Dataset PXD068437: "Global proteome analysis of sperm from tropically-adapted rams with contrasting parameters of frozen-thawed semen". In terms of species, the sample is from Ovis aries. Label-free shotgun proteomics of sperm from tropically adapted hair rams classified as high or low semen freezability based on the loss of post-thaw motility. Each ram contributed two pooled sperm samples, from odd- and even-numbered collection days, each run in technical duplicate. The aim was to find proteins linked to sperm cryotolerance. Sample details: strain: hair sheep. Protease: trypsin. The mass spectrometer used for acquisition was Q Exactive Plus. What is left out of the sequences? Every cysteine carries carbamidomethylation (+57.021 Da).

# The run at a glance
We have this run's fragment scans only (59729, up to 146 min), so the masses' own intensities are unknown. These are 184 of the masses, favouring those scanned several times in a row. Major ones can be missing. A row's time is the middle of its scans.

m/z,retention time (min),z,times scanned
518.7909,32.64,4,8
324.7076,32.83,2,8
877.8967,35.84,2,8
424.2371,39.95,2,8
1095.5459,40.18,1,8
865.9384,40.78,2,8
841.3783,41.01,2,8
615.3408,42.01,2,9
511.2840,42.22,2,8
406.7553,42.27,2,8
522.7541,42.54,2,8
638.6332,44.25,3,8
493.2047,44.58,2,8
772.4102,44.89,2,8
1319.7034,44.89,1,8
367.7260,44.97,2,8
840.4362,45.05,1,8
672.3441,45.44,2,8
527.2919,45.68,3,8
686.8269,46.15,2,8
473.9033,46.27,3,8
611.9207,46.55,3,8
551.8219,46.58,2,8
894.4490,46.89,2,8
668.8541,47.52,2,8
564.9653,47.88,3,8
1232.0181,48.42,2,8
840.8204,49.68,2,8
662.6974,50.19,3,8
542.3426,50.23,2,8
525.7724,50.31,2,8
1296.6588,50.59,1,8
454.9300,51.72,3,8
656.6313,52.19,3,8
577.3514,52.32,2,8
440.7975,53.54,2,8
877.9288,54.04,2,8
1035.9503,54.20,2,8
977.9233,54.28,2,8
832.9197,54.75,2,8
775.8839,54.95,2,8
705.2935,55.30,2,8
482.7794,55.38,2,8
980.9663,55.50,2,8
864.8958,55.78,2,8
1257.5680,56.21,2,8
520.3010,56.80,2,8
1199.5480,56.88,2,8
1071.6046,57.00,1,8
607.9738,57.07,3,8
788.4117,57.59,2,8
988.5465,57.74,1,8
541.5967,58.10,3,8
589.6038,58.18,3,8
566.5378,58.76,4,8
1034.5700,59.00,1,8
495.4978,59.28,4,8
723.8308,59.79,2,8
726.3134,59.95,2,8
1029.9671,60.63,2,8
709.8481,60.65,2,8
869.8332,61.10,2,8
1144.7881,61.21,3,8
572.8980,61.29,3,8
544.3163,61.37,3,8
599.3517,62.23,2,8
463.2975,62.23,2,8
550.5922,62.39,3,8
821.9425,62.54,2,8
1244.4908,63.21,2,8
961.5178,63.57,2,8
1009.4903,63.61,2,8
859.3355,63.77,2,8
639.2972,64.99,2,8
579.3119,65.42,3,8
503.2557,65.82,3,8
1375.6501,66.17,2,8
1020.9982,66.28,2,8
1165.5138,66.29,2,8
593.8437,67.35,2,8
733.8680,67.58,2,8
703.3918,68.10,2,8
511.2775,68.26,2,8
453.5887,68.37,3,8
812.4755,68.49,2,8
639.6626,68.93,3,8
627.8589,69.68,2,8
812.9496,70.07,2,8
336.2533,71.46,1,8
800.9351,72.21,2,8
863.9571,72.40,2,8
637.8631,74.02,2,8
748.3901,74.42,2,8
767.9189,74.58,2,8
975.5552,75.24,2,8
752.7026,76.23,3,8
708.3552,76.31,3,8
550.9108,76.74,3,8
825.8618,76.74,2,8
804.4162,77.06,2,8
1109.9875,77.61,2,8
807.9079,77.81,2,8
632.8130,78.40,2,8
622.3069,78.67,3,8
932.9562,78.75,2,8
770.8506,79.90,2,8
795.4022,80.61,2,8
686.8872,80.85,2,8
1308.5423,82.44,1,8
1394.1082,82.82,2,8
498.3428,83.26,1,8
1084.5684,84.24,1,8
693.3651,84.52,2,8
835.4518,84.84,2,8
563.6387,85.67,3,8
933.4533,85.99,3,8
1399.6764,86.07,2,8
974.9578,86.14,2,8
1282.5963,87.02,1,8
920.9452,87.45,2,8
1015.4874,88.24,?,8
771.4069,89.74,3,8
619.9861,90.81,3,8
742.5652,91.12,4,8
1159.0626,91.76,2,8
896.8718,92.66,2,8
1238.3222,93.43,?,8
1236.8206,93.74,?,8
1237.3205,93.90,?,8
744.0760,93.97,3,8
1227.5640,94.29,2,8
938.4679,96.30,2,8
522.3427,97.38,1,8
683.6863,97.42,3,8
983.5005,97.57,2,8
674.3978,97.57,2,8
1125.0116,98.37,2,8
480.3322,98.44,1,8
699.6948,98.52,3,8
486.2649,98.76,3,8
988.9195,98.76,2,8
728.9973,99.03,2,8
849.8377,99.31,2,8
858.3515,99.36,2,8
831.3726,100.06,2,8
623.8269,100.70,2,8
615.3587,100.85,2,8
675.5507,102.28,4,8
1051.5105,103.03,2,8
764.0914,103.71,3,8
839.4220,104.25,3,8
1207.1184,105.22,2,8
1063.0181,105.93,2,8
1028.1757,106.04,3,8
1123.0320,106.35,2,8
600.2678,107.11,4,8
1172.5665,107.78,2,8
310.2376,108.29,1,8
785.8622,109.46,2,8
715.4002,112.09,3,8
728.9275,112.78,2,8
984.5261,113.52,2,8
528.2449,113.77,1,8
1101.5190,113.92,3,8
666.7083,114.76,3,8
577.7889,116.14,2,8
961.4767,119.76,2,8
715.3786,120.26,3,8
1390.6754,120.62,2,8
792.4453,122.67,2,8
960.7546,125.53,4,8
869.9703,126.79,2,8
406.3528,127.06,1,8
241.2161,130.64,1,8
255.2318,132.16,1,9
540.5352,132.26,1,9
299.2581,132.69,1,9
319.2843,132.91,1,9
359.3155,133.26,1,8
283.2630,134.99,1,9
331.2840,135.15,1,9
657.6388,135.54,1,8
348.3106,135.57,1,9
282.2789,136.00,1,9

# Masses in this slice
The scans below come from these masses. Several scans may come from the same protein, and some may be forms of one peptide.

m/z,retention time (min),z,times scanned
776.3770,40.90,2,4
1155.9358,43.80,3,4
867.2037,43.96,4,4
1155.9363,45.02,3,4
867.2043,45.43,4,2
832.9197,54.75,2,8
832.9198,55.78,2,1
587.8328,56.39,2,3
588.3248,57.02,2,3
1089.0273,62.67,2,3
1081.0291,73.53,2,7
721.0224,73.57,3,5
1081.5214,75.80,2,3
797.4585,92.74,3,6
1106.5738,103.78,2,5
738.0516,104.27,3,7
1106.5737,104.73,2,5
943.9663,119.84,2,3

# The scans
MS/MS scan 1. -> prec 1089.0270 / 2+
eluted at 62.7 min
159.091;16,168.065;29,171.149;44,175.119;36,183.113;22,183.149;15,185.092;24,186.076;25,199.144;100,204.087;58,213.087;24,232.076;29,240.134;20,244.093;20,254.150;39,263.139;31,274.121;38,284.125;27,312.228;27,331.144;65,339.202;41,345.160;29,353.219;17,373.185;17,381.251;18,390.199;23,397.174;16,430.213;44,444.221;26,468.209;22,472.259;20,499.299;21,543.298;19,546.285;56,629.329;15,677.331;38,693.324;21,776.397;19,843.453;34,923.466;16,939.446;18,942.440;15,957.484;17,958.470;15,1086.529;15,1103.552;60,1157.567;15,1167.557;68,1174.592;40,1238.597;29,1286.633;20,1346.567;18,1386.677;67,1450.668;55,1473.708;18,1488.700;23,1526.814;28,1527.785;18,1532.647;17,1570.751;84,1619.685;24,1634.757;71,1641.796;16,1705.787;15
Top hit: VVICAPSPDAPM(ox)FVMGVNEK
Assignment confidence: secure, 98%
From: Glyceraldehyde-3-phosphate dehydrogenase (JEQ12_005215, A0A6P7EQ24)
Identified fragments: 390.199 = y3 | 546.285 = y5 | 677.331 = y6 | 776.397 = y7 | 923.466 = y8 | 1167.557 = y10 | 1238.597 = y11 | 1450.668 = y13 | 1634.757 = y15 | 1705.787 = y16 | 199.144 = b2 | 312.228 = b3 | 472.259 = b4 | 543.298 = b5 | 1103.552 = y10-CH4SO | 1174.592 = y11-CH4SO | 1386.677 = y13-CH4SO | 1473.708 = y14-CH4SO | 1570.751 = y15-CH4SO | 1641.796 = y16-CH4SO | 171.149 = a2 | 284.125 = internal PDA | 345.160 = internal ICA | 397.174 = internal PSPD | 468.209 = internal PSPDA

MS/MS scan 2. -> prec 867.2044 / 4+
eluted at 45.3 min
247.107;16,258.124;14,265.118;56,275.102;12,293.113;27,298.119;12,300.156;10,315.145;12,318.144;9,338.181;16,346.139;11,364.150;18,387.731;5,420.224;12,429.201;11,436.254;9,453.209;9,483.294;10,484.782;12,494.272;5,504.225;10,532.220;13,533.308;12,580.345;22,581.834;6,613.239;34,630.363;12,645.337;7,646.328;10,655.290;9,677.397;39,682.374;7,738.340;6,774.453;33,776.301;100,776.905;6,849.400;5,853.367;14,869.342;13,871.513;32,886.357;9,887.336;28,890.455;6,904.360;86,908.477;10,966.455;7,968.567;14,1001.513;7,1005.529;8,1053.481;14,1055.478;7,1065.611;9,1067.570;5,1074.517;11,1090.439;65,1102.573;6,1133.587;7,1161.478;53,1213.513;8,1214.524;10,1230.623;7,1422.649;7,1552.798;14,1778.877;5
Top hit: VEAEPEPPPQPQPEPVKEEVPPPPPPPPPPAAK
Assignment confidence: probable, 90%
From: Glyceraldehyde-3-phosphate dehydrogenase (JEQ12_005215, A0A6P7EQ24)
Identified fragments: 483.294 = y5 | 580.345 = y6 | 677.397 = y7 | 774.453 = y8 | 387.731 = y8++ | 871.513 = y9 | 436.254 = y9++ | 968.567 = y10 | 484.782 = y10++ | 1065.611 = y11 | 533.308 = y11++ | 581.834 = y12++ | 630.363 = y13++ | 300.156 = b3 | 429.201 = b4 | 655.290 = b6 | 849.400 = b8 | 1074.517 = b10 | 420.224 = internal PPPQ | 645.337 = internal PPPQPQ | 682.374 = internal PVKEEV

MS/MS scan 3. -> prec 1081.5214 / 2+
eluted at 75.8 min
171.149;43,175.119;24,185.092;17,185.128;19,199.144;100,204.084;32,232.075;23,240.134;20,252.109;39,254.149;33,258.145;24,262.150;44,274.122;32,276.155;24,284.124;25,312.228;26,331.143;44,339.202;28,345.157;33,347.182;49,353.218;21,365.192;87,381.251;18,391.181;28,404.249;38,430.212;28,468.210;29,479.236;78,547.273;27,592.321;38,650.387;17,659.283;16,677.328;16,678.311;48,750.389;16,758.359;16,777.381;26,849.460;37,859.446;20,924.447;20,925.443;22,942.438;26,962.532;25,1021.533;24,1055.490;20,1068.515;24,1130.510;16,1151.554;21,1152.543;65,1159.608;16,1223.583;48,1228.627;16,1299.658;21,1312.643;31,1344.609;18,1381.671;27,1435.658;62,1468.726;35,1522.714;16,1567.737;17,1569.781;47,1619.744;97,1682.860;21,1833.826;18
Relative to scan 1, the neutral mass is about 15.01 Da lighter. Recurring here: scan 1's b2 and b3. Shifted by that mass: scan 1's y10 to 1152.543, y11 to 1223.583, y13 to 1435.658, y15 to 1619.744.
Top hit: VVICAPSPDAPMFVMGVN(deam)EK
Assignment confidence: secure, 99%
From: Glyceraldehyde-3-phosphate dehydrogenase (JEQ12_005215, A0A6P7EQ24)
Identified fragments: 276.155 = y2 | 391.181 = y3 | 547.273 = y5 | 678.311 = y6 | 777.381 = y7 | 924.447 = y8 | 1055.490 = y9 | 1152.543 = y10 | 1223.583 = y11 | 1435.658 = y13 | 1619.744 = y15 | 199.144 = b2 | 312.228 = b3 | 258.145 = y2-H2O | 171.149 = a2 | 284.124 = internal PDA | 345.157 = internal ICA | 468.210 = internal PSPDA | 659.283 = internal PDAPMF | 925.443 = y8 iso1

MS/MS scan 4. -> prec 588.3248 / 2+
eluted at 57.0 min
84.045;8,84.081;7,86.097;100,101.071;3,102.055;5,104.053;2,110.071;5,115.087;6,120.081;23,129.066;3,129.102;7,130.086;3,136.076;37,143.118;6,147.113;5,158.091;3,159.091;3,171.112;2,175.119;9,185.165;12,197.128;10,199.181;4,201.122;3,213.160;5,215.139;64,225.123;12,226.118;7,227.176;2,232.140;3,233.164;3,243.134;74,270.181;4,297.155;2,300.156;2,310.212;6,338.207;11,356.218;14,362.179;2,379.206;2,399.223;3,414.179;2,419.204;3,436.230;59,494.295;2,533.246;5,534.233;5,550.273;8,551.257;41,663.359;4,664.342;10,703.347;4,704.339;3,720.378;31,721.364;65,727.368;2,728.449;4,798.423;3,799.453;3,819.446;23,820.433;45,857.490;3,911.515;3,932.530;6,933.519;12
Top hit: ELIVGIN(deam)GFGR
Assignment confidence: secure, 99%
From: Glyceraldehyde-3-phosphate dehydrogenase (JEQ12_005215, A0A6P7EQ24)
Identified fragments: 175.119 = y1 | 232.140 = y2 | 379.206 = y3 | 436.230 = y4 | 551.257 = y5 | 664.342 = y6 | 721.364 = y7 | 820.433 = y8 | 933.519 = y9 | 243.134 = b2 | 356.218 = b3 | 158.091 = y1-NH3 | 362.179 = y3-NH3 | 419.204 = y4-NH3 | 534.233 = y5-NH3 | 704.339 = y7-NH3 | 225.123 = b2-H2O | 338.207 = b3-H2O | 494.295 = b5-H2O | 102.055 = a1 | 215.139 = a2 | 143.118 = internal GI-CO | 171.112 = internal GI | 185.165 = internal IV-CO | 199.181 = internal LI-CO | 213.160 = internal IV | 227.176 = internal LI | 270.181 = internal IVG | 84.045 = imm E-H2O | 86.097 = imm L/I | 120.081 = imm F

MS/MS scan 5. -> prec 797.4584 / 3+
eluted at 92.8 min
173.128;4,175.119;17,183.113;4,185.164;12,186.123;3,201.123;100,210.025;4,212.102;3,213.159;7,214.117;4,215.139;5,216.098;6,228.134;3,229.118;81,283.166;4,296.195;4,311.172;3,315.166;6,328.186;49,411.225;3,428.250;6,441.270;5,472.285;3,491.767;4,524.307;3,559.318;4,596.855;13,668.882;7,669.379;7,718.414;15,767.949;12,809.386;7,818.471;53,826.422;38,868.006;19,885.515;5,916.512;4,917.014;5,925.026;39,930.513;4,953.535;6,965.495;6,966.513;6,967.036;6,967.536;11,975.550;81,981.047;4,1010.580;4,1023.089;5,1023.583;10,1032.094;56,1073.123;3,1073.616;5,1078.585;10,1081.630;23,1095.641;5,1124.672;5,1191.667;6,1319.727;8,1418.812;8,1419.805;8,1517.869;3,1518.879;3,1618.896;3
Top hit: DIVLTNVTVVQLLRPPCPVTR
Assignment confidence: secure, 99%
From: Glyceraldehyde-3-phosphate dehydrogenase (JEQ12_005215, A0A6P7EQ24)
Identified fragments: 175.119 = y1 | 472.285 = y4 | 826.422 = y7 | 491.767 = y8++ | 668.882 = y11++ | 718.414 = y12++ | 767.949 = y13++ | 818.471 = y14++ | 868.006 = y15++ | 925.026 = y16++ | 975.550 = y17++ | 1032.094 = y18++ | 1081.630 = y19++ | 229.118 = b2 | 328.186 = b3 | 441.270 = b4 | 228.134 = y4-NH3++ | 965.495 = y8-NH3 | 1078.585 = y9-NH3 | 1191.667 = y10-NH3 | 1319.727 = y11-NH3 | 1517.869 = y13-NH3 | 1618.896 = y14-NH3 | 916.512 = y16-NH3++ | 967.036 = y17-NH3++ | 1023.089 = y18-H2O++ | 1023.583 = y18-NH3++ | 1073.123 = y19-NH3++ | 524.307 = b5-H2O | 201.123 = a2 | 185.164 = internal IV-CO | 186.123 = internal NV-CO | 213.159 = internal IV | 214.117 = internal NV | 215.139 = internal LT | 216.098 = internal TN | 315.166 = internal TNV | 428.250 = internal VLTN | 669.379 = y11++ iso1 | 917.014 = y16-NH3++ iso1 | 967.536 = y17-NH3++ iso1 | 1073.616 = y19-NH3++ iso1 | 1518.879 = y13-NH3 iso1

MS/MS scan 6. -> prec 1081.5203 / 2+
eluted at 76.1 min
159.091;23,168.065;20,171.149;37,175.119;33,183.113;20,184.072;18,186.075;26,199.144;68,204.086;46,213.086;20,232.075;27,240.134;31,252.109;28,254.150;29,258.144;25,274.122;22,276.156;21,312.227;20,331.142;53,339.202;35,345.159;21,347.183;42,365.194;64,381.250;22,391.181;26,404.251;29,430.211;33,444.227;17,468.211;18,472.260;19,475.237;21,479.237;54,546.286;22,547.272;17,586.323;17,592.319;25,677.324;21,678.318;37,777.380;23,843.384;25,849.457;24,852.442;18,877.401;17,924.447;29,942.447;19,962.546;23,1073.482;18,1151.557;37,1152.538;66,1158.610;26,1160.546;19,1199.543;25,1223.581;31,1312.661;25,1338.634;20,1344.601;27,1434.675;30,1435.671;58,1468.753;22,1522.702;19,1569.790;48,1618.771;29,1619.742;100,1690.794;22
The same precursor as scan 3 and at about the same time. Shared peaks include scan 3's y5, y6, y7, y8, y10, y11, y13 and y15.
Top hit: VVICAPSPDAPMFVMGVN(deam)EK
Assignment confidence: secure, 99%
From: Glyceraldehyde-3-phosphate dehydrogenase (JEQ12_005215, A0A6P7EQ24)
Identified fragments: 276.156 = y2 | 391.181 = y3 | 547.272 = y5 | 678.318 = y6 | 777.380 = y7 | 924.447 = y8 | 1152.538 = y10 | 1223.581 = y11 | 1435.671 = y13 | 1522.702 = y14 | 1619.742 = y15 | 1690.794 = y16 | 199.144 = b2 | 312.227 = b3 | 472.260 = b4 | 258.144 = y2-H2O | 171.149 = a2 | 345.159 = internal ICA | 444.227 = internal VICA | 468.211 = internal PSPDA | 475.237 = internal PMFV

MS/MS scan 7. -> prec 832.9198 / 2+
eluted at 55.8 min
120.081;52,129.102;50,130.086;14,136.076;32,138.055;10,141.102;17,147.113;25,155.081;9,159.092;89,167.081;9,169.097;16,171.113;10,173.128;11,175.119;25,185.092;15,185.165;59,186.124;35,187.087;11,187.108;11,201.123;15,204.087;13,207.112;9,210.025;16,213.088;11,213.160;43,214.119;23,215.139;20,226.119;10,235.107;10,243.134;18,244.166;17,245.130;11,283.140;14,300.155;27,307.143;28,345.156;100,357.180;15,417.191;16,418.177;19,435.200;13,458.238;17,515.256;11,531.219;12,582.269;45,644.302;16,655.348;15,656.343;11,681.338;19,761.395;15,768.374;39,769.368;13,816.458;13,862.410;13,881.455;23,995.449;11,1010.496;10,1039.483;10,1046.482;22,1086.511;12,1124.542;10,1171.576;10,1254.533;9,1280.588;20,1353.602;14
Top hit: LVVDNNEISVFQCK
Assignment confidence: secure, 99%
From: Glyceraldehyde-3-phosphate dehydrogenase (JEQ12_005215, A0A6P7EQ24)
Identified fragments: 147.113 = y1 | 307.143 = y2 | 435.200 = y3 | 582.269 = y4 | 681.338 = y5 | 768.374 = y6 | 881.455 = y7 | 1010.496 = y8 | 1124.542 = y9 | 1353.602 = y11 | 213.160 = b2 | 129.102 = y1-H2O | 130.086 = y1-NH3 | 417.191 = y3-H2O | 418.177 = y3-NH3 | 185.165 = a2 | 357.180 = internal NEI | 120.081 = imm F

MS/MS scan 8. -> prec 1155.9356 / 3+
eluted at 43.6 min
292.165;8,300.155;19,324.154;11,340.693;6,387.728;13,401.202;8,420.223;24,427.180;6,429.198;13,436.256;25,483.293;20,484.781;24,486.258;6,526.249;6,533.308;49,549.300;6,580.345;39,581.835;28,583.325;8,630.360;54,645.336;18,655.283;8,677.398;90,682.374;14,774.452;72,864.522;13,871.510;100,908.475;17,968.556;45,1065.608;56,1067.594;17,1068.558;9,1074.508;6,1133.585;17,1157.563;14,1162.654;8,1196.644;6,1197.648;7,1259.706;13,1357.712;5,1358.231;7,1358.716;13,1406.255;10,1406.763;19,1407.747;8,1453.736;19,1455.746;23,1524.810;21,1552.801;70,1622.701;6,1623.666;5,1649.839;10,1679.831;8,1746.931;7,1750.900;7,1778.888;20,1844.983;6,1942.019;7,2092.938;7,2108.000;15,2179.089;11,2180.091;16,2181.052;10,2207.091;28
The same neutral mass as scan 2, in a different charge state, but 2 min earlier. Recurring here: that scan's y9, y9++, y10, y10++, y11, y11++, y12++ and y13++.
Top hit: VEAEPEPPPQPQPEPVKEEVPPPPPPPPPPAAK
Assignment confidence: secure, 99%
From: Glyceraldehyde-3-phosphate dehydrogenase (JEQ12_005215, A0A6P7EQ24)
Identified fragments: 483.293 = y5 | 580.345 = y6 | 677.398 = y7 | 774.452 = y8 | 387.728 = y8++ | 871.510 = y9 | 436.256 = y9++ | 968.556 = y10 | 484.781 = y10++ | 1065.608 = y11 | 533.308 = y11++ | 1162.654 = y12 | 581.835 = y12++ | 1259.706 = y13 | 630.360 = y13++ | 1196.644 = y23++ | 1406.255 = y27++ | 300.155 = b3 | 429.198 = b4 | 526.249 = b5 | 1074.508 = b10 | 2108.000 = b19 | 2207.091 = b20 | 401.202 = a4 | 2179.089 = a20 | 292.165 = internal PPP | 324.154 = internal PEP | 420.223 = internal PPPQ | 427.180 = internal EAEP | 486.258 = internal VKEE | 583.325 = internal PPPPPP | 645.336 = internal PPPQPQ | 682.374 = internal PVKEEV | 1406.763 = y27++ iso1 | 2180.091 = a20 iso1

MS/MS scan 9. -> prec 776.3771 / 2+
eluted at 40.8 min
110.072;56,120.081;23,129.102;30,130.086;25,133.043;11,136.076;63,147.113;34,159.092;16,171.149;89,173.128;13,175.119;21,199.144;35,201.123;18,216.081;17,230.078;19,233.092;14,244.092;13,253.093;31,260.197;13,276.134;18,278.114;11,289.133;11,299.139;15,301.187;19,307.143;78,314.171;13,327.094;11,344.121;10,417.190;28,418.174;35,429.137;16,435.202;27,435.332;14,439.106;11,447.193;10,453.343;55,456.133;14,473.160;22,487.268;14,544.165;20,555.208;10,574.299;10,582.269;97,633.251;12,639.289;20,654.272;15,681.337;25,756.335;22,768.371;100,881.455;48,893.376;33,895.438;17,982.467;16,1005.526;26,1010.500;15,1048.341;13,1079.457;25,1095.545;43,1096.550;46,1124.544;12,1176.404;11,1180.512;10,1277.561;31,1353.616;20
Against scan 7, the neutral mass is about 113.09 Da lighter. Recurring here: scan 7's y3, y4, y5, y6, y7, y8, y9 and y11.
Top hit: VVDNNEISVFQCK
Assignment confidence: secure, 99%
From: Glyceraldehyde-3-phosphate dehydrogenase (JEQ12_005215, A0A6P7EQ24)
Identified fragments: 147.113 = y1 | 307.143 = y2 | 435.202 = y3 | 582.269 = y4 | 681.337 = y5 | 768.371 = y6 | 881.455 = y7 | 1010.500 = y8 | 1124.544 = y9 | 1353.616 = y11 | 199.144 = b2 | 314.171 = b3 | 129.102 = y1-H2O | 130.086 = y1-NH3 | 289.133 = y2-H2O | 417.190 = y3-H2O | 418.174 = y3-NH3 | 654.272 = b6-NH3 | 171.149 = a2 | 173.128 = internal IS-CO | 201.123 = internal IS | 230.078 = internal DN | 244.092 = internal NE | 276.134 = internal FQ | 344.121 = internal DNN | 473.160 = internal DNNE | 120.081 = imm F | 133.043 = imm C(cam)

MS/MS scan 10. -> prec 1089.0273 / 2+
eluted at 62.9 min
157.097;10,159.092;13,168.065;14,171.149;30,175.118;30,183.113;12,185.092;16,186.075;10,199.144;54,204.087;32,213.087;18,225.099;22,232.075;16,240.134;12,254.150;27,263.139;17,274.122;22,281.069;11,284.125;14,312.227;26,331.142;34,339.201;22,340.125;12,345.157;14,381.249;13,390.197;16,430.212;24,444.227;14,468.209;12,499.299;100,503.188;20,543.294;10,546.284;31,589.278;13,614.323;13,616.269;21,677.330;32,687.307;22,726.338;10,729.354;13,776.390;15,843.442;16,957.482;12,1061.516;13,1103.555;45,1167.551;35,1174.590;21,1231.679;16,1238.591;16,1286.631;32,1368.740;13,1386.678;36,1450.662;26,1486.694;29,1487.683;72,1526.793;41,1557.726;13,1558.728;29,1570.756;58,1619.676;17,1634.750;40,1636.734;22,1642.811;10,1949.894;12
The same precursor as scan 1 and at about the same time. The peaks in common include scan 1's y3, y5, y6, y7, y10, y11, y13 and y15.
Top hit: VVICAPSPDAPM(ox)FVMGVNEK
Assignment confidence: secure, 99%
From: Glyceraldehyde-3-phosphate dehydrogenase (JEQ12_005215, A0A6P7EQ24)
Identified fragments: 390.197 = y3 | 546.284 = y5 | 677.330 = y6 | 776.390 = y7 | 1167.551 = y10 | 1238.591 = y11 | 1450.662 = y13 | 1634.750 = y15 | 199.144 = b2 | 312.227 = b3 | 543.294 = b5 | 1103.555 = y10-CH4SO | 1174.590 = y11-CH4SO | 1570.756 = y15-CH4SO | 171.149 = a2 | 284.125 = internal PDA | 345.157 = internal ICA | 444.227 = internal VICA | 468.209 = internal PSPDA

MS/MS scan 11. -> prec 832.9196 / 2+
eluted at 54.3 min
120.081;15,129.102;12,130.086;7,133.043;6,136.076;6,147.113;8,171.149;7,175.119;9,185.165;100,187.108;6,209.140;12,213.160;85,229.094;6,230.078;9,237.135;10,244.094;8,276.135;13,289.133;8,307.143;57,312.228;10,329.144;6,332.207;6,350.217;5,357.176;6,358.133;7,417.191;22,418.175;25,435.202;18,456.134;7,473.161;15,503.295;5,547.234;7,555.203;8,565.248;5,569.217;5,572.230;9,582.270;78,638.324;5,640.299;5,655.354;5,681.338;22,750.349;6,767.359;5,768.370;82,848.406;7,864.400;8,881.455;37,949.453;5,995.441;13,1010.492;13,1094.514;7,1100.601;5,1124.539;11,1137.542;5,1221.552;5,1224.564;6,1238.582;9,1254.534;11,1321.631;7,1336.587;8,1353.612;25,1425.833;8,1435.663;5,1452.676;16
The same precursor as scan 7, but 2 min earlier. The peaks in common include that scan's y3, y4, y5, y6, y7, y8, y9 and y11.
Top hit: LVVDNNEISVFQCK
Assignment confidence: secure, 99%
From: Glyceraldehyde-3-phosphate dehydrogenase (JEQ12_005215, A0A6P7EQ24)
Identified fragments: 147.113 = y1 | 307.143 = y2 | 435.202 = y3 | 582.270 = y4 | 681.338 = y5 | 768.370 = y6 | 881.455 = y7 | 1010.492 = y8 | 1124.539 = y9 | 1238.582 = y10 | 1353.612 = y11 | 1452.676 = y12 | 213.160 = b2 | 312.228 = b3 | 129.102 = y1-H2O | 130.086 = y1-NH3 | 289.133 = y2-H2O | 417.191 = y3-H2O | 418.175 = y3-NH3 | 565.248 = y4-NH3 | 1221.552 = y10-NH3 | 1336.587 = y11-NH3 | 1435.663 = y12-NH3 | 767.359 = b7-NH3 | 185.165 = a2 | 187.108 = internal SV | 229.094 = internal NN | 230.078 = internal DN | 244.094 = internal NE | 276.135 = internal FQ | 329.144 = internal VDN | 357.176 = internal NEI | 358.133 = internal NNE | 473.161 = internal DNNE | 120.081 = imm F | 133.043 = imm C(cam)

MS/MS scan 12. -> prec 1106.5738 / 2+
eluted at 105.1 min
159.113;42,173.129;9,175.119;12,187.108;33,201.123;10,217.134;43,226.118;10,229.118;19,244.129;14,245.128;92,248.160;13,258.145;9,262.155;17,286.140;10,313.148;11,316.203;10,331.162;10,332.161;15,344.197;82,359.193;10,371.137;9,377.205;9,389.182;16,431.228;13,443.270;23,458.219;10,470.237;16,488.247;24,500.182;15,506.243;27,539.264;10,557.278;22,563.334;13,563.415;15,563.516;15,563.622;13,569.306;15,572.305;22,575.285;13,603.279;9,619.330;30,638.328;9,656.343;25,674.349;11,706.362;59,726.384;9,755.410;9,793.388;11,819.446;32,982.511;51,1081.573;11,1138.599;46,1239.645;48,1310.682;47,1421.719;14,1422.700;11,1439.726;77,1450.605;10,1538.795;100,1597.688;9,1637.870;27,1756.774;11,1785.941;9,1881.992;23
Top hit: SVGSPFVVEATGVYLSLEETK
Assignment confidence: secure, 99%
From: Glyceraldehyde-3-phosphate dehydrogenase (JEQ12_005215, A0A6P7EQ24)
Identified fragments: 248.160 = y2 | 377.205 = y3 | 506.243 = y4 | 619.330 = y5 | 706.362 = y6 | 819.446 = y7 | 982.511 = y8 | 1081.573 = y9 | 1138.599 = y10 | 1239.645 = y11 | 1310.682 = y12 | 1439.726 = y13 | 1538.795 = y14 | 1637.870 = y15 | 1881.992 = y17 | 187.108 = b2 | 244.129 = b3 | 331.162 = b4 | 575.285 = b6 | 674.349 = b7 | 359.193 = y3-H2O | 1421.719 = y13-H2O | 1422.700 = y13-NH3 | 226.118 = b3-H2O | 313.148 = b4-H2O | 557.278 = b6-H2O | 656.343 = b7-H2O | 755.410 = b8-H2O | 159.113 = a2 | 173.129 = internal LS-CO | 201.123 = internal LS | 217.134 = internal PF-CO | 229.118 = internal VE | 245.128 = internal PF | 258.145 = internal TGV | 332.161 = internal SPF | 344.197 = internal PFV | 389.182 = internal GSPF | 431.228 = internal SPFV | 572.305 = internal PFVVE

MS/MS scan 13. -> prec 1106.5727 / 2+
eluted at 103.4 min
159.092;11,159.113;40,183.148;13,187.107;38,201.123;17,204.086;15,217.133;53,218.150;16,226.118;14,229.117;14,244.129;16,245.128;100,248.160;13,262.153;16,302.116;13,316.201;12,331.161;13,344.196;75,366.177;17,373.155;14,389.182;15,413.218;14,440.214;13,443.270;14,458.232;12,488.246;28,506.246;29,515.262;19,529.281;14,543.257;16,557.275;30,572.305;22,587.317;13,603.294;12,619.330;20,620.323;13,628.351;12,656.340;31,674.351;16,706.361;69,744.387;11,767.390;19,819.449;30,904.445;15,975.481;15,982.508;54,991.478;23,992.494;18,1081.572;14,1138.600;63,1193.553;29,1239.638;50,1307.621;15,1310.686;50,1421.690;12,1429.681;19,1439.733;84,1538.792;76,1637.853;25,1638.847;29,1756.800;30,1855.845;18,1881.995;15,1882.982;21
The same precursor as scan 12, but 2 min earlier. Recurring here: that scan's y9, y10, y11, y12, y13, y14, y15 and y17.
Top hit: SVGSPFVVEATGVYLSLEETK
Assignment confidence: secure, 99%
From: Glyceraldehyde-3-phosphate dehydrogenase (JEQ12_005215, A0A6P7EQ24)
Identified fragments: 248.160 = y2 | 506.246 = y4 | 619.330 = y5 | 706.361 = y6 | 819.449 = y7 | 982.508 = y8 | 1081.572 = y9 | 1138.600 = y10 | 1239.638 = y11 | 620.323 = y11++ | 1310.686 = y12 | 1439.733 = y13 | 1538.792 = y14 | 1637.853 = y15 | 1881.995 = y17 | 187.107 = b2 | 244.129 = b3 | 331.161 = b4 | 674.351 = b7 | 226.118 = b3-H2O | 557.275 = b6-H2O | 656.340 = b7-H2O | 159.113 = a2 | 201.123 = internal LS | 217.133 = internal PF-CO | 229.117 = internal VE | 245.128 = internal PF | 344.196 = internal PFV | 389.182 = internal GSPF | 572.305 = internal PFVVE | 1638.847 = y15 iso1
Looks chimeric with: GPM(ox)AGILAYTEDEVVSTDFLSDSHSSIFDAK (3+, m/z 1106.85): 218.150 = y2 | 302.116 = b3 | 373.155 = b4 | 543.257 = b6 | 767.390 = y7 | 991.478 = y9 | 1756.800 = y16

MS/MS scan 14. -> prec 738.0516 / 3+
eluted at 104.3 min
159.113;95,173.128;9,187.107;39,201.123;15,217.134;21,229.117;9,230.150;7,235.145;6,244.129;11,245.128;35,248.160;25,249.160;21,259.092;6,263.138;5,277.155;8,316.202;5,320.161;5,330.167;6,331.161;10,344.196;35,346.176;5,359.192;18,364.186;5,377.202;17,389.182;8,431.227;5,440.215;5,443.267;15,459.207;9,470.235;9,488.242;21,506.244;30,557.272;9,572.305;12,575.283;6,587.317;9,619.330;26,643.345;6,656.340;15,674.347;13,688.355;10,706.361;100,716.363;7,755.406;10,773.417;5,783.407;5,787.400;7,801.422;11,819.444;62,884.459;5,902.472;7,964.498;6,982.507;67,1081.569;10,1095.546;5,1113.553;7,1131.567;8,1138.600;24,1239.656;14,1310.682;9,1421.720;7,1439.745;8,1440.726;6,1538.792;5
The same neutral mass as scan 12, in a different charge state. The peaks in common include that scan's y6, y7, y8, y9, y10, y11, y12 and y14.
Top hit: SVGSPFVVEATGVYLSLEETK
Assignment confidence: secure, 99%
From: Glyceraldehyde-3-phosphate dehydrogenase (JEQ12_005215, A0A6P7EQ24)
Identified fragments: 248.160 = y2 | 377.202 = y3 | 506.244 = y4 | 619.330 = y5 | 706.361 = y6 | 819.444 = y7 | 982.507 = y8 | 1081.569 = y9 | 1138.600 = y10 | 1239.656 = y11 | 1310.682 = y12 | 1538.792 = y14 | 187.107 = b2 | 244.129 = b3 | 331.161 = b4 | 575.283 = b6 | 674.347 = b7 | 773.417 = b8 | 1131.567 = b12 | 230.150 = y2-H2O | 359.192 = y3-H2O | 688.355 = y6-H2O | 964.498 = y8-H2O | 1421.720 = y13-H2O | 557.272 = b6-H2O | 656.340 = b7-H2O | 755.406 = b8-H2O | 1113.553 = b12-H2O | 159.113 = a2 | 173.128 = internal LS-CO | 201.123 = internal LS | 217.134 = internal PF-CO | 229.117 = internal VE | 235.145 = internal VY-CO | 245.128 = internal PF | 249.160 = internal YL-CO | 259.092 = internal EE | 263.138 = internal VY | 277.155 = internal YL | 320.161 = internal GVY | 330.167 = internal SLE | 344.196 = internal PFV | 346.176 = internal YLS-H2O | 364.186 = internal YLS | 389.182 = internal GSPF | 431.227 = internal SPFV | 443.267 = internal PFVV | 459.207 = internal SLEE | 572.305 = internal PFVVE | 643.345 = internal PFVVEA

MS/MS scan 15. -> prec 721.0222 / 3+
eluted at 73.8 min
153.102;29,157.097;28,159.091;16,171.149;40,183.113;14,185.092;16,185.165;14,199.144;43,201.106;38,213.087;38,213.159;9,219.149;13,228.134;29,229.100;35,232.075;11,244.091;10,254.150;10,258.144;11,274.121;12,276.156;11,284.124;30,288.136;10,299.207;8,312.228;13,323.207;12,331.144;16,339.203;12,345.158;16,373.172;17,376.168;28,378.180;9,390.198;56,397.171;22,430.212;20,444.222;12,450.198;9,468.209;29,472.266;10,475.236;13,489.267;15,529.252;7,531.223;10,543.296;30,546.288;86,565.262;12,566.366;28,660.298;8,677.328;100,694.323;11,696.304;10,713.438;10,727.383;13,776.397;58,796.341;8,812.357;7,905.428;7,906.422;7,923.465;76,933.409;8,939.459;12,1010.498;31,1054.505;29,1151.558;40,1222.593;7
Against scan 6, this peptide measures about 0.98 Da lighter. The peaks in common include that scan's b2, b3 and y2. Shifted by that mass: that scan's y3 to 390.198, y5 to 546.288, y6 to 677.328, y7 to 776.397, y8 to 923.465.
Top hit: VVICAPSPDAPMFVMGVNEK
Assignment confidence: secure, 99%
From: Glyceraldehyde-3-phosphate dehydrogenase (JEQ12_005215, A0A6P7EQ24)
Identified fragments: 276.156 = y2 | 390.198 = y3 | 489.267 = y4 | 546.288 = y5 | 677.328 = y6 | 776.397 = y7 | 923.465 = y8 | 1054.505 = y9 | 1151.558 = y10 | 1222.593 = y11 | 199.144 = b2 | 312.228 = b3 | 543.296 = b5 | 727.383 = b7 | 939.459 = b9 | 1010.498 = b10 | 258.144 = y2-H2O | 373.172 = y3-NH3 | 660.298 = y6-NH3 | 171.149 = a2 | 157.097 = internal GV | 185.092 = internal PS | 185.165 = internal VI-CO | 201.106 = internal PM-CO | 213.087 = internal PD | 213.159 = internal VI | 229.100 = internal PM | 232.075 = internal CA | 244.091 = internal NE | 274.121 = internal IC | 284.124 = internal PDA | 288.136 = internal VMG | 345.158 = internal ICA | 376.168 = internal PMF | 397.171 = internal PSPD | 468.209 = internal PSPDA | 475.236 = internal PMFV | 565.262 = internal PSPDAP

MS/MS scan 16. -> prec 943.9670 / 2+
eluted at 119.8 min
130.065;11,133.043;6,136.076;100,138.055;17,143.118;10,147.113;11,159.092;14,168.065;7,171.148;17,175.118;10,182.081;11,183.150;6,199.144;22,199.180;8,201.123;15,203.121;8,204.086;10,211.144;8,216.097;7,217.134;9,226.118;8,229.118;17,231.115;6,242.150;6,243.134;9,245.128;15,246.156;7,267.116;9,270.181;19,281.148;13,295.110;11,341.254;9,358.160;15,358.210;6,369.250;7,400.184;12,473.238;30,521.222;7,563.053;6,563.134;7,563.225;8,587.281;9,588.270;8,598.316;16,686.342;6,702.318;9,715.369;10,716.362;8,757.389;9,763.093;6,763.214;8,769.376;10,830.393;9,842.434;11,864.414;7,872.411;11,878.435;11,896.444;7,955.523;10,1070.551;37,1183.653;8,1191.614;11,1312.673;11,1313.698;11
Top hit: VVAVNDPFIDLEYMVY
Assignment confidence: secure, 99%
From: Glyceraldehyde-3-phosphate dehydrogenase (JEQ12_005215, A0A6P7EQ24)
Identified fragments: 182.081 = y1 | 281.148 = y2 | 199.144 = b2 | 270.181 = b3 | 369.250 = b4 | 598.316 = b6 | 842.434 = b8 | 955.523 = b9 | 1070.551 = b10 | 1312.673 = b12 | 171.148 = a2 | 341.254 = a4 | 358.160 = internal DLE | 358.210 = internal PFI | 400.184 = internal AVND | 473.238 = internal DPFI | 521.222 = internal DLEY | 715.369 = internal PFIDLE | 136.076 = imm Y

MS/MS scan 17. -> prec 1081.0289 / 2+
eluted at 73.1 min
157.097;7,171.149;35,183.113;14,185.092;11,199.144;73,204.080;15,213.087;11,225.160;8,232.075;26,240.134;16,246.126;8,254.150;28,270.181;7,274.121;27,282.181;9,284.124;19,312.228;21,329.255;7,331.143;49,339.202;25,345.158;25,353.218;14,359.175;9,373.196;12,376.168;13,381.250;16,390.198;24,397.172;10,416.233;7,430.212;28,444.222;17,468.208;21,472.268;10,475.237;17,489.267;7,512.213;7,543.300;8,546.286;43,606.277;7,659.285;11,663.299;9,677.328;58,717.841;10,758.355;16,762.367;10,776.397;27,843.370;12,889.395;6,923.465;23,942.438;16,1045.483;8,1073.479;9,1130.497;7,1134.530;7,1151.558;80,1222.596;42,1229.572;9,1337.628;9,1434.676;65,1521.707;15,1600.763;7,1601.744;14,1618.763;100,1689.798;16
Same neutral mass as scan 15, at another charge. The peaks in common include scan 15's y3, y4, y5, y6, y7, y8, y10 and y11.
Top hit: VVICAPSPDAPMFVMGVNEK
Assignment confidence: secure, 99%
From: Glyceraldehyde-3-phosphate dehydrogenase (JEQ12_005215, A0A6P7EQ24)
Identified fragments: 390.198 = y3 | 489.267 = y4 | 546.286 = y5 | 677.328 = y6 | 776.397 = y7 | 923.465 = y8 | 1151.558 = y10 | 1222.596 = y11 | 1337.628 = y12 | 1434.676 = y13 | 717.841 = y13++ | 1521.707 = y14 | 1618.763 = y15 | 1689.798 = y16 | 199.144 = b2 | 312.228 = b3 | 543.300 = b5 | 1134.530 = y10-NH3 | 1600.763 = y15-H2O | 1601.744 = y15-NH3 | 171.149 = a2 | 157.097 = internal GV | 185.092 = internal PS | 204.080 = internal CA-CO | 213.087 = internal PD | 232.075 = internal CA | 246.126 = internal IC-CO | 274.121 = internal IC | 284.124 = internal PDA | 345.158 = internal ICA | 376.168 = internal PMF | 397.172 = internal PSPD | 468.208 = internal PSPDA | 475.237 = internal PMFV | 606.277 = internal PMFVM | 659.285 = internal PDAPMF | 663.299 = internal PMFVMG

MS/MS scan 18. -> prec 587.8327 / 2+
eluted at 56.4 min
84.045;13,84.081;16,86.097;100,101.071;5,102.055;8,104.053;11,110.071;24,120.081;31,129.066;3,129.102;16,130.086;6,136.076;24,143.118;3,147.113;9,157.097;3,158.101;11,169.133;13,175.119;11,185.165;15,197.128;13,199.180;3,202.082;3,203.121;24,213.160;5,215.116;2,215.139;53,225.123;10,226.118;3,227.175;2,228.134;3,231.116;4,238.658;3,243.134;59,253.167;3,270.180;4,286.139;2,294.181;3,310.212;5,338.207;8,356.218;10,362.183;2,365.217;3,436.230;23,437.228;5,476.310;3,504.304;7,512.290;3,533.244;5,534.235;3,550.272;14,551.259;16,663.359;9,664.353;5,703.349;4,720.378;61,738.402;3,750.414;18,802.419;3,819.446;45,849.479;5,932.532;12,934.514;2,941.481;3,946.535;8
Compared with scan 4, the neutral mass is about 0.98 Da lighter. Shared peaks include scan 4's b2, b3, y1 and y4. Moved by the same mass: scan 4's y5 to 550.272, y6 to 663.359, y7 to 720.378, y8 to 819.446, y9 to 932.532.
Top hit: ELIVGINGFGR
Assignment confidence: secure, 99%
From: Glyceraldehyde-3-phosphate dehydrogenase (JEQ12_005215, A0A6P7EQ24)
Identified fragments: 175.119 = y1 | 436.230 = y4 | 550.272 = y5 | 663.359 = y6 | 720.378 = y7 | 819.446 = y8 | 932.532 = y9 | 243.134 = b2 | 356.218 = b3 | 215.116 = y2-NH3 | 362.183 = y3-NH3 | 533.244 = y5-NH3 | 703.349 = y7-NH3 | 802.419 = y8-NH3 | 225.123 = b2-H2O | 338.207 = b3-H2O | 102.055 = a1 | 215.139 = a2 | 129.102 = internal VG-CO | 157.097 = internal VG | 185.165 = internal IV-CO | 199.180 = internal LI-CO | 213.160 = internal IV | 227.175 = internal LI | 228.134 = internal IN | 270.180 = internal IVG | 84.045 = imm E-H2O | 86.097 = imm L/I | 120.081 = imm F

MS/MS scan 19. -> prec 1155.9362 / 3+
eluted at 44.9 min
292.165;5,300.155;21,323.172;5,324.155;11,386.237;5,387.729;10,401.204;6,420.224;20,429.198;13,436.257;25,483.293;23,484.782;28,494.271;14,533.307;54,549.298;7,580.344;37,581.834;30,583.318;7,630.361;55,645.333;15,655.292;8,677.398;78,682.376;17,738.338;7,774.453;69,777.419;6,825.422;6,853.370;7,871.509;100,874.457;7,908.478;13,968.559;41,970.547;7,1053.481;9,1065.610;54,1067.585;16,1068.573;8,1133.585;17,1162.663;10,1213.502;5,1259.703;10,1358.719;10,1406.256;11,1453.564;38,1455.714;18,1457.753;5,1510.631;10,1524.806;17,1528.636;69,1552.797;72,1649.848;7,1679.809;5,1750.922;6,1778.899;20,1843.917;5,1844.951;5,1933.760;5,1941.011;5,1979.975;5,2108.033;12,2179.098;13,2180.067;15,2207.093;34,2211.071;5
The same neutral mass as scan 2, in a different charge state and at about the same time. The peaks in common include that scan's y9, y9++, y10, y10++, y11, y11++, y12++ and y13++.
Top hit: VEAEPEPPPQPQPEPVKEEVPPPPPPPPPPAAK
Assignment confidence: probable, 90%
From: Glyceraldehyde-3-phosphate dehydrogenase (JEQ12_005215, A0A6P7EQ24)
Identified fragments: 386.237 = y4 | 483.293 = y5 | 580.344 = y6 | 677.398 = y7 | 774.453 = y8 | 387.729 = y8++ | 871.509 = y9 | 436.257 = y9++ | 968.559 = y10 | 484.782 = y10++ | 1065.610 = y11 | 533.307 = y11++ | 1162.663 = y12 | 581.834 = y12++ | 1259.703 = y13 | 630.361 = y13++ | 1406.256 = y27++ | 300.155 = b3 | 429.198 = b4 | 655.292 = b6 | 2108.033 = b19 | 2207.093 = b20 | 401.204 = a4 | 2179.098 = a20 | 292.165 = internal PPP | 323.172 = internal PPQ | 324.155 = internal PEP | 420.224 = internal PPPQ | 645.333 = internal PPPQPQ | 682.376 = internal PVKEEV

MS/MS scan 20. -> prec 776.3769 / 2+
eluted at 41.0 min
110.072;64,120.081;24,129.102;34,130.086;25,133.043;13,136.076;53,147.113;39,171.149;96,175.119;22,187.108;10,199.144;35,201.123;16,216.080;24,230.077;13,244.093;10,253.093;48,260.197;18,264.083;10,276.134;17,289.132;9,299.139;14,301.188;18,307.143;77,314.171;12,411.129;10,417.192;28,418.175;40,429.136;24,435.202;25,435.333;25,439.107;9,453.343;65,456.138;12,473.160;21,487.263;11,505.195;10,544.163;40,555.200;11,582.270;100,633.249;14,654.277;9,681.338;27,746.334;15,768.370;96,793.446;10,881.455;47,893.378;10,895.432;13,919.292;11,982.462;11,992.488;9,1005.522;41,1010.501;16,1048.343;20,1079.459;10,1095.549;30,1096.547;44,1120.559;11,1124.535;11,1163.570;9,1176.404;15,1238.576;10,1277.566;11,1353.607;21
Same precursor as scan 9 and at about the same time. The peaks in common include that scan's y3, y4, y5, y6, y7, y8, y9 and y11.
Top hit: VVDNNEISVFQCK
Assignment confidence: secure, 99%
From: Glyceraldehyde-3-phosphate dehydrogenase (JEQ12_005215, A0A6P7EQ24)
Identified fragments: 147.113 = y1 | 307.143 = y2 | 435.202 = y3 | 582.270 = y4 | 681.338 = y5 | 768.370 = y6 | 881.455 = y7 | 1010.501 = y8 | 1124.535 = y9 | 1238.576 = y10 | 1353.607 = y11 | 199.144 = b2 | 314.171 = b3 | 129.102 = y1-H2O | 130.086 = y1-NH3 | 289.132 = y2-H2O | 417.192 = y3-H2O | 418.175 = y3-NH3 | 992.488 = y8-H2O | 654.277 = b6-NH3 | 171.149 = a2 | 187.108 = internal SV | 201.123 = internal IS | 230.077 = internal DN | 244.093 = internal NE | 276.134 = internal FQ | 473.160 = internal DNNE | 120.081 = imm F | 133.043 = imm C(cam)

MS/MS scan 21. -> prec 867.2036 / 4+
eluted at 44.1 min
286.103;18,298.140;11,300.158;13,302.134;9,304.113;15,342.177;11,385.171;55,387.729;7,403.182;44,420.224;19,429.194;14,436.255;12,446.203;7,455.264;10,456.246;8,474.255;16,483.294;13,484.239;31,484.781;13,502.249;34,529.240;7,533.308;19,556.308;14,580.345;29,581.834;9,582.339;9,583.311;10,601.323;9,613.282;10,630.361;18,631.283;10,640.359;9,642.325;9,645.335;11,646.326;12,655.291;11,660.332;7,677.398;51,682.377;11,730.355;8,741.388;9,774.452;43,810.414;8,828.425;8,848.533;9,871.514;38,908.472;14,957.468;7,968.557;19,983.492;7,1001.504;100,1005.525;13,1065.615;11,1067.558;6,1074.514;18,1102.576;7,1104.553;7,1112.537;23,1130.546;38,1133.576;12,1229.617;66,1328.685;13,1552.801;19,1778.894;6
The same neutral mass as scan 8, at another charge and at about the same time. The peaks in common include that scan's y9, y9++, y10, y10++, y11, y11++, y12++ and y13++.
Top hit: VEAEPEPPPQPQPEPVKEEVPPPPPPPPPPAAK
Assignment confidence: probable, 90%
From: Glyceraldehyde-3-phosphate dehydrogenase (JEQ12_005215, A0A6P7EQ24)
Identified fragments: 483.294 = y5 | 580.345 = y6 | 677.398 = y7 | 774.452 = y8 | 387.729 = y8++ | 871.514 = y9 | 436.255 = y9++ | 968.557 = y10 | 484.781 = y10++ | 1065.615 = y11 | 533.308 = y11++ | 581.834 = y12++ | 630.361 = y13++ | 300.158 = b3 | 429.194 = b4 | 655.291 = b6 | 1074.514 = b10 | 298.140 = internal AEP | 420.224 = internal PPPQ | 583.311 = internal PVKEE | 645.335 = internal PPPQPQ | 682.377 = internal PVKEEV | 582.339 = y12++ iso1

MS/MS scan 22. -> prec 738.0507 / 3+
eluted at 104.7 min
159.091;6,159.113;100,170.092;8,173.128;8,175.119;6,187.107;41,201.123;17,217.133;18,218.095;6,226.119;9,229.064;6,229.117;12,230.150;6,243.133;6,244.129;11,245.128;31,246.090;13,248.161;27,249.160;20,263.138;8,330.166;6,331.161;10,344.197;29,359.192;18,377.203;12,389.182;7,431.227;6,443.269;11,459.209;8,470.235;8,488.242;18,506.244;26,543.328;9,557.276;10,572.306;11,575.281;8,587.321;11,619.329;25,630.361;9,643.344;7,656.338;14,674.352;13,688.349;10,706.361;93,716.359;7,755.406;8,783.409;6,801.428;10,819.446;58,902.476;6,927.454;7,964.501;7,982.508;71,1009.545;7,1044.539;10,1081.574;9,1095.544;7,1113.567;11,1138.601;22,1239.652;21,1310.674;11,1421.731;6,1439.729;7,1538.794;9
Same neutral mass as scan 13, in a different charge state. The peaks in common include that scan's y7, y8, y9, y10, y11, y12, y13 and y14.
Top hit: SVGSPFVVEATGVYLSLEETK
Assignment confidence: secure, 99%
From: Glyceraldehyde-3-phosphate dehydrogenase (JEQ12_005215, A0A6P7EQ24)
Identified fragments: 248.161 = y2 | 377.203 = y3 | 506.244 = y4 | 619.329 = y5 | 706.361 = y6 | 819.446 = y7 | 982.508 = y8 | 1081.574 = y9 | 1138.601 = y10 | 1239.652 = y11 | 1310.674 = y12 | 1439.729 = y13 | 1538.794 = y14 | 187.107 = b2 | 244.129 = b3 | 331.161 = b4 | 575.281 = b6 | 674.352 = b7 | 230.150 = y2-H2O | 359.192 = y3-H2O | 688.349 = y6-H2O | 801.428 = y7-H2O | 964.501 = y8-H2O | 226.119 = b3-H2O | 557.276 = b6-H2O | 656.338 = b7-H2O | 755.406 = b8-H2O | 1113.567 = b12-H2O | 159.113 = a2 | 173.128 = internal LS-CO | 201.123 = internal LS | 217.133 = internal PF-CO | 229.117 = internal VE | 243.133 = internal LE | 245.128 = internal PF | 263.138 = internal VY | 330.166 = internal SLE | 344.197 = internal PFV | 389.182 = internal GSPF | 431.227 = internal SPFV | 459.209 = internal SLEE | 572.306 = internal PFVVE | 643.344 = internal PFVVEA

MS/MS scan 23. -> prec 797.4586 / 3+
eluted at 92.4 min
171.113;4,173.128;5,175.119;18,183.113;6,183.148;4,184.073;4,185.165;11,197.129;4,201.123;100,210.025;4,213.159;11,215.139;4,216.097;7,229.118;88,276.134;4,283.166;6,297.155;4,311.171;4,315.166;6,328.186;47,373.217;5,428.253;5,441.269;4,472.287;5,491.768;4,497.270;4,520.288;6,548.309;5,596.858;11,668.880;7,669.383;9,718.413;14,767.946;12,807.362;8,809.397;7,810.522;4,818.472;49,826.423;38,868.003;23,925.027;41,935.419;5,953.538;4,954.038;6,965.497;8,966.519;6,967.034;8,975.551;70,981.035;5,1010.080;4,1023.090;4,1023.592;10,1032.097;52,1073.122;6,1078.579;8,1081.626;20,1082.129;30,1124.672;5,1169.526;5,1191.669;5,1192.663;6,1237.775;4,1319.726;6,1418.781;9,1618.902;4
Same precursor as scan 5 and at about the same time. The peaks in common include that scan's y12++, y13++, y14++, y15++, y16++, y17++, y18++ and y19++.
Top hit: DIVLTNVTVVQLLRPPCPVTR
Assignment confidence: secure, 99%
From: Glyceraldehyde-3-phosphate dehydrogenase (JEQ12_005215, A0A6P7EQ24)
Identified fragments: 175.119 = y1 | 472.287 = y4 | 826.423 = y7 | 491.768 = y8++ | 548.309 = y9++ | 668.880 = y11++ | 718.413 = y12++ | 767.946 = y13++ | 818.472 = y14++ | 868.003 = y15++ | 925.027 = y16++ | 975.551 = y17++ | 1032.097 = y18++ | 1081.626 = y19++ | 229.118 = b2 | 328.186 = b3 | 441.269 = b4 | 809.397 = y7-NH3 | 965.497 = y8-NH3 | 1078.579 = y9-NH3 | 1191.669 = y10-NH3 | 1319.726 = y11-NH3 | 1418.781 = y12-NH3 | 1618.902 = y14-NH3 | 967.034 = y17-NH3++ | 1023.090 = y18-H2O++ | 1073.122 = y19-NH3++ | 201.123 = a2 | 185.165 = internal IV-CO | 197.129 = internal PV | 213.159 = internal IV | 215.139 = internal LT | 216.097 = internal TN | 297.155 = internal TNV-H2O | 315.166 = internal TNV | 428.253 = internal VLTN | 669.383 = y11++ iso1 | 1082.129 = y19++ iso1 | 1192.663 = y10-NH3 iso1

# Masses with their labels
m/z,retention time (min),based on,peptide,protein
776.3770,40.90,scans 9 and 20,VVDNNEISVFQCK,Glyceraldehyde-3-phosphate dehydrogenase (A0A6P7EQ24)
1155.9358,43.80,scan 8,VEAEPEPPPQPQPEPVKEEVPPPPPPPPPPAAK,Glyceraldehyde-3-phosphate dehydrogenase (A0A6P7EQ24)
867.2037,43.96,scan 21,VEAEPEPPPQPQPEPVKEEVPPPPPPPPPPAAK,Glyceraldehyde-3-phosphate dehydrogenase (A0A6P7EQ24)
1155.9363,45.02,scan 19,VEAEPEPPPQPQPEPVKEEVPPPPPPPPPPAAK,Glyceraldehyde-3-phosphate dehydrogenase (A0A6P7EQ24)
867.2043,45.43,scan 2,VEAEPEPPPQPQPEPVKEEVPPPPPPPPPPAAK,Glyceraldehyde-3-phosphate dehydrogenase (A0A6P7EQ24)
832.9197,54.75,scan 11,LVVDNNEISVFQCK,Glyceraldehyde-3-phosphate dehydrogenase (A0A6P7EQ24)
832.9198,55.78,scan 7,LVVDNNEISVFQCK,Glyceraldehyde-3-phosphate dehydrogenase (A0A6P7EQ24)
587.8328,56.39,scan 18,ELIVGINGFGR,Glyceraldehyde-3-phosphate dehydrogenase (A0A6P7EQ24)
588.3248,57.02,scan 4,ELIVGIN(deam)GFGR,Glyceraldehyde-3-phosphate dehydrogenase (A0A6P7EQ24)
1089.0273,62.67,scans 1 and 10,VVICAPSPDAPM(ox)FVMGVNEK,Glyceraldehyde-3-phosphate dehydrogenase (A0A6P7EQ24)
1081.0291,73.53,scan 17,VVICAPSPDAPMFVMGVNEK,Glyceraldehyde-3-phosphate dehydrogenase (A0A6P7EQ24)
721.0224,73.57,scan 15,VVICAPSPDAPMFVMGVNEK,Glyceraldehyde-3-phosphate dehydrogenase (A0A6P7EQ24)
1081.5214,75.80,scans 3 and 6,VVICAPSPDAPMFVMGVN(deam)EK,Glyceraldehyde-3-phosphate dehydrogenase (A0A6P7EQ24)
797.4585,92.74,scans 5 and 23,DIVLTNVTVVQLLRPPCPVTR,Glyceraldehyde-3-phosphate dehydrogenase (A0A6P7EQ24)
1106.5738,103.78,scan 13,SVGSPFVVEATGVYLSLEETK,Glyceraldehyde-3-phosphate dehydrogenase (A0A6P7EQ24)
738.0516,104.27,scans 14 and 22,SVGSPFVVEATGVYLSLEETK,Glyceraldehyde-3-phosphate dehydrogenase (A0A6P7EQ24)
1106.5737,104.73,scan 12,SVGSPFVVEATGVYLSLEETK,Glyceraldehyde-3-phosphate dehydrogenase (A0A6P7EQ24)
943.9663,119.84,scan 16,VVAVNDPFIDLEYMVY,Glyceraldehyde-3-phosphate dehydrogenase (A0A6P7EQ24)

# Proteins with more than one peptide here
- Scans 1, 2, 3, 4, 5, 6, 7, 8, 9, 10, 11, 12, 13, 14, 15, 16, 17, 18, 19, 20, 21, 22 and 23: 8 peptides of Glyceraldehyde-3-phosphate dehydrogenase (JEQ12_005215, A0A6P7EQ24). These scans cover residues 5-25, 34-66, 70-80, 96-111, 133-146, 155-175 and 185-204 of its 403 residues.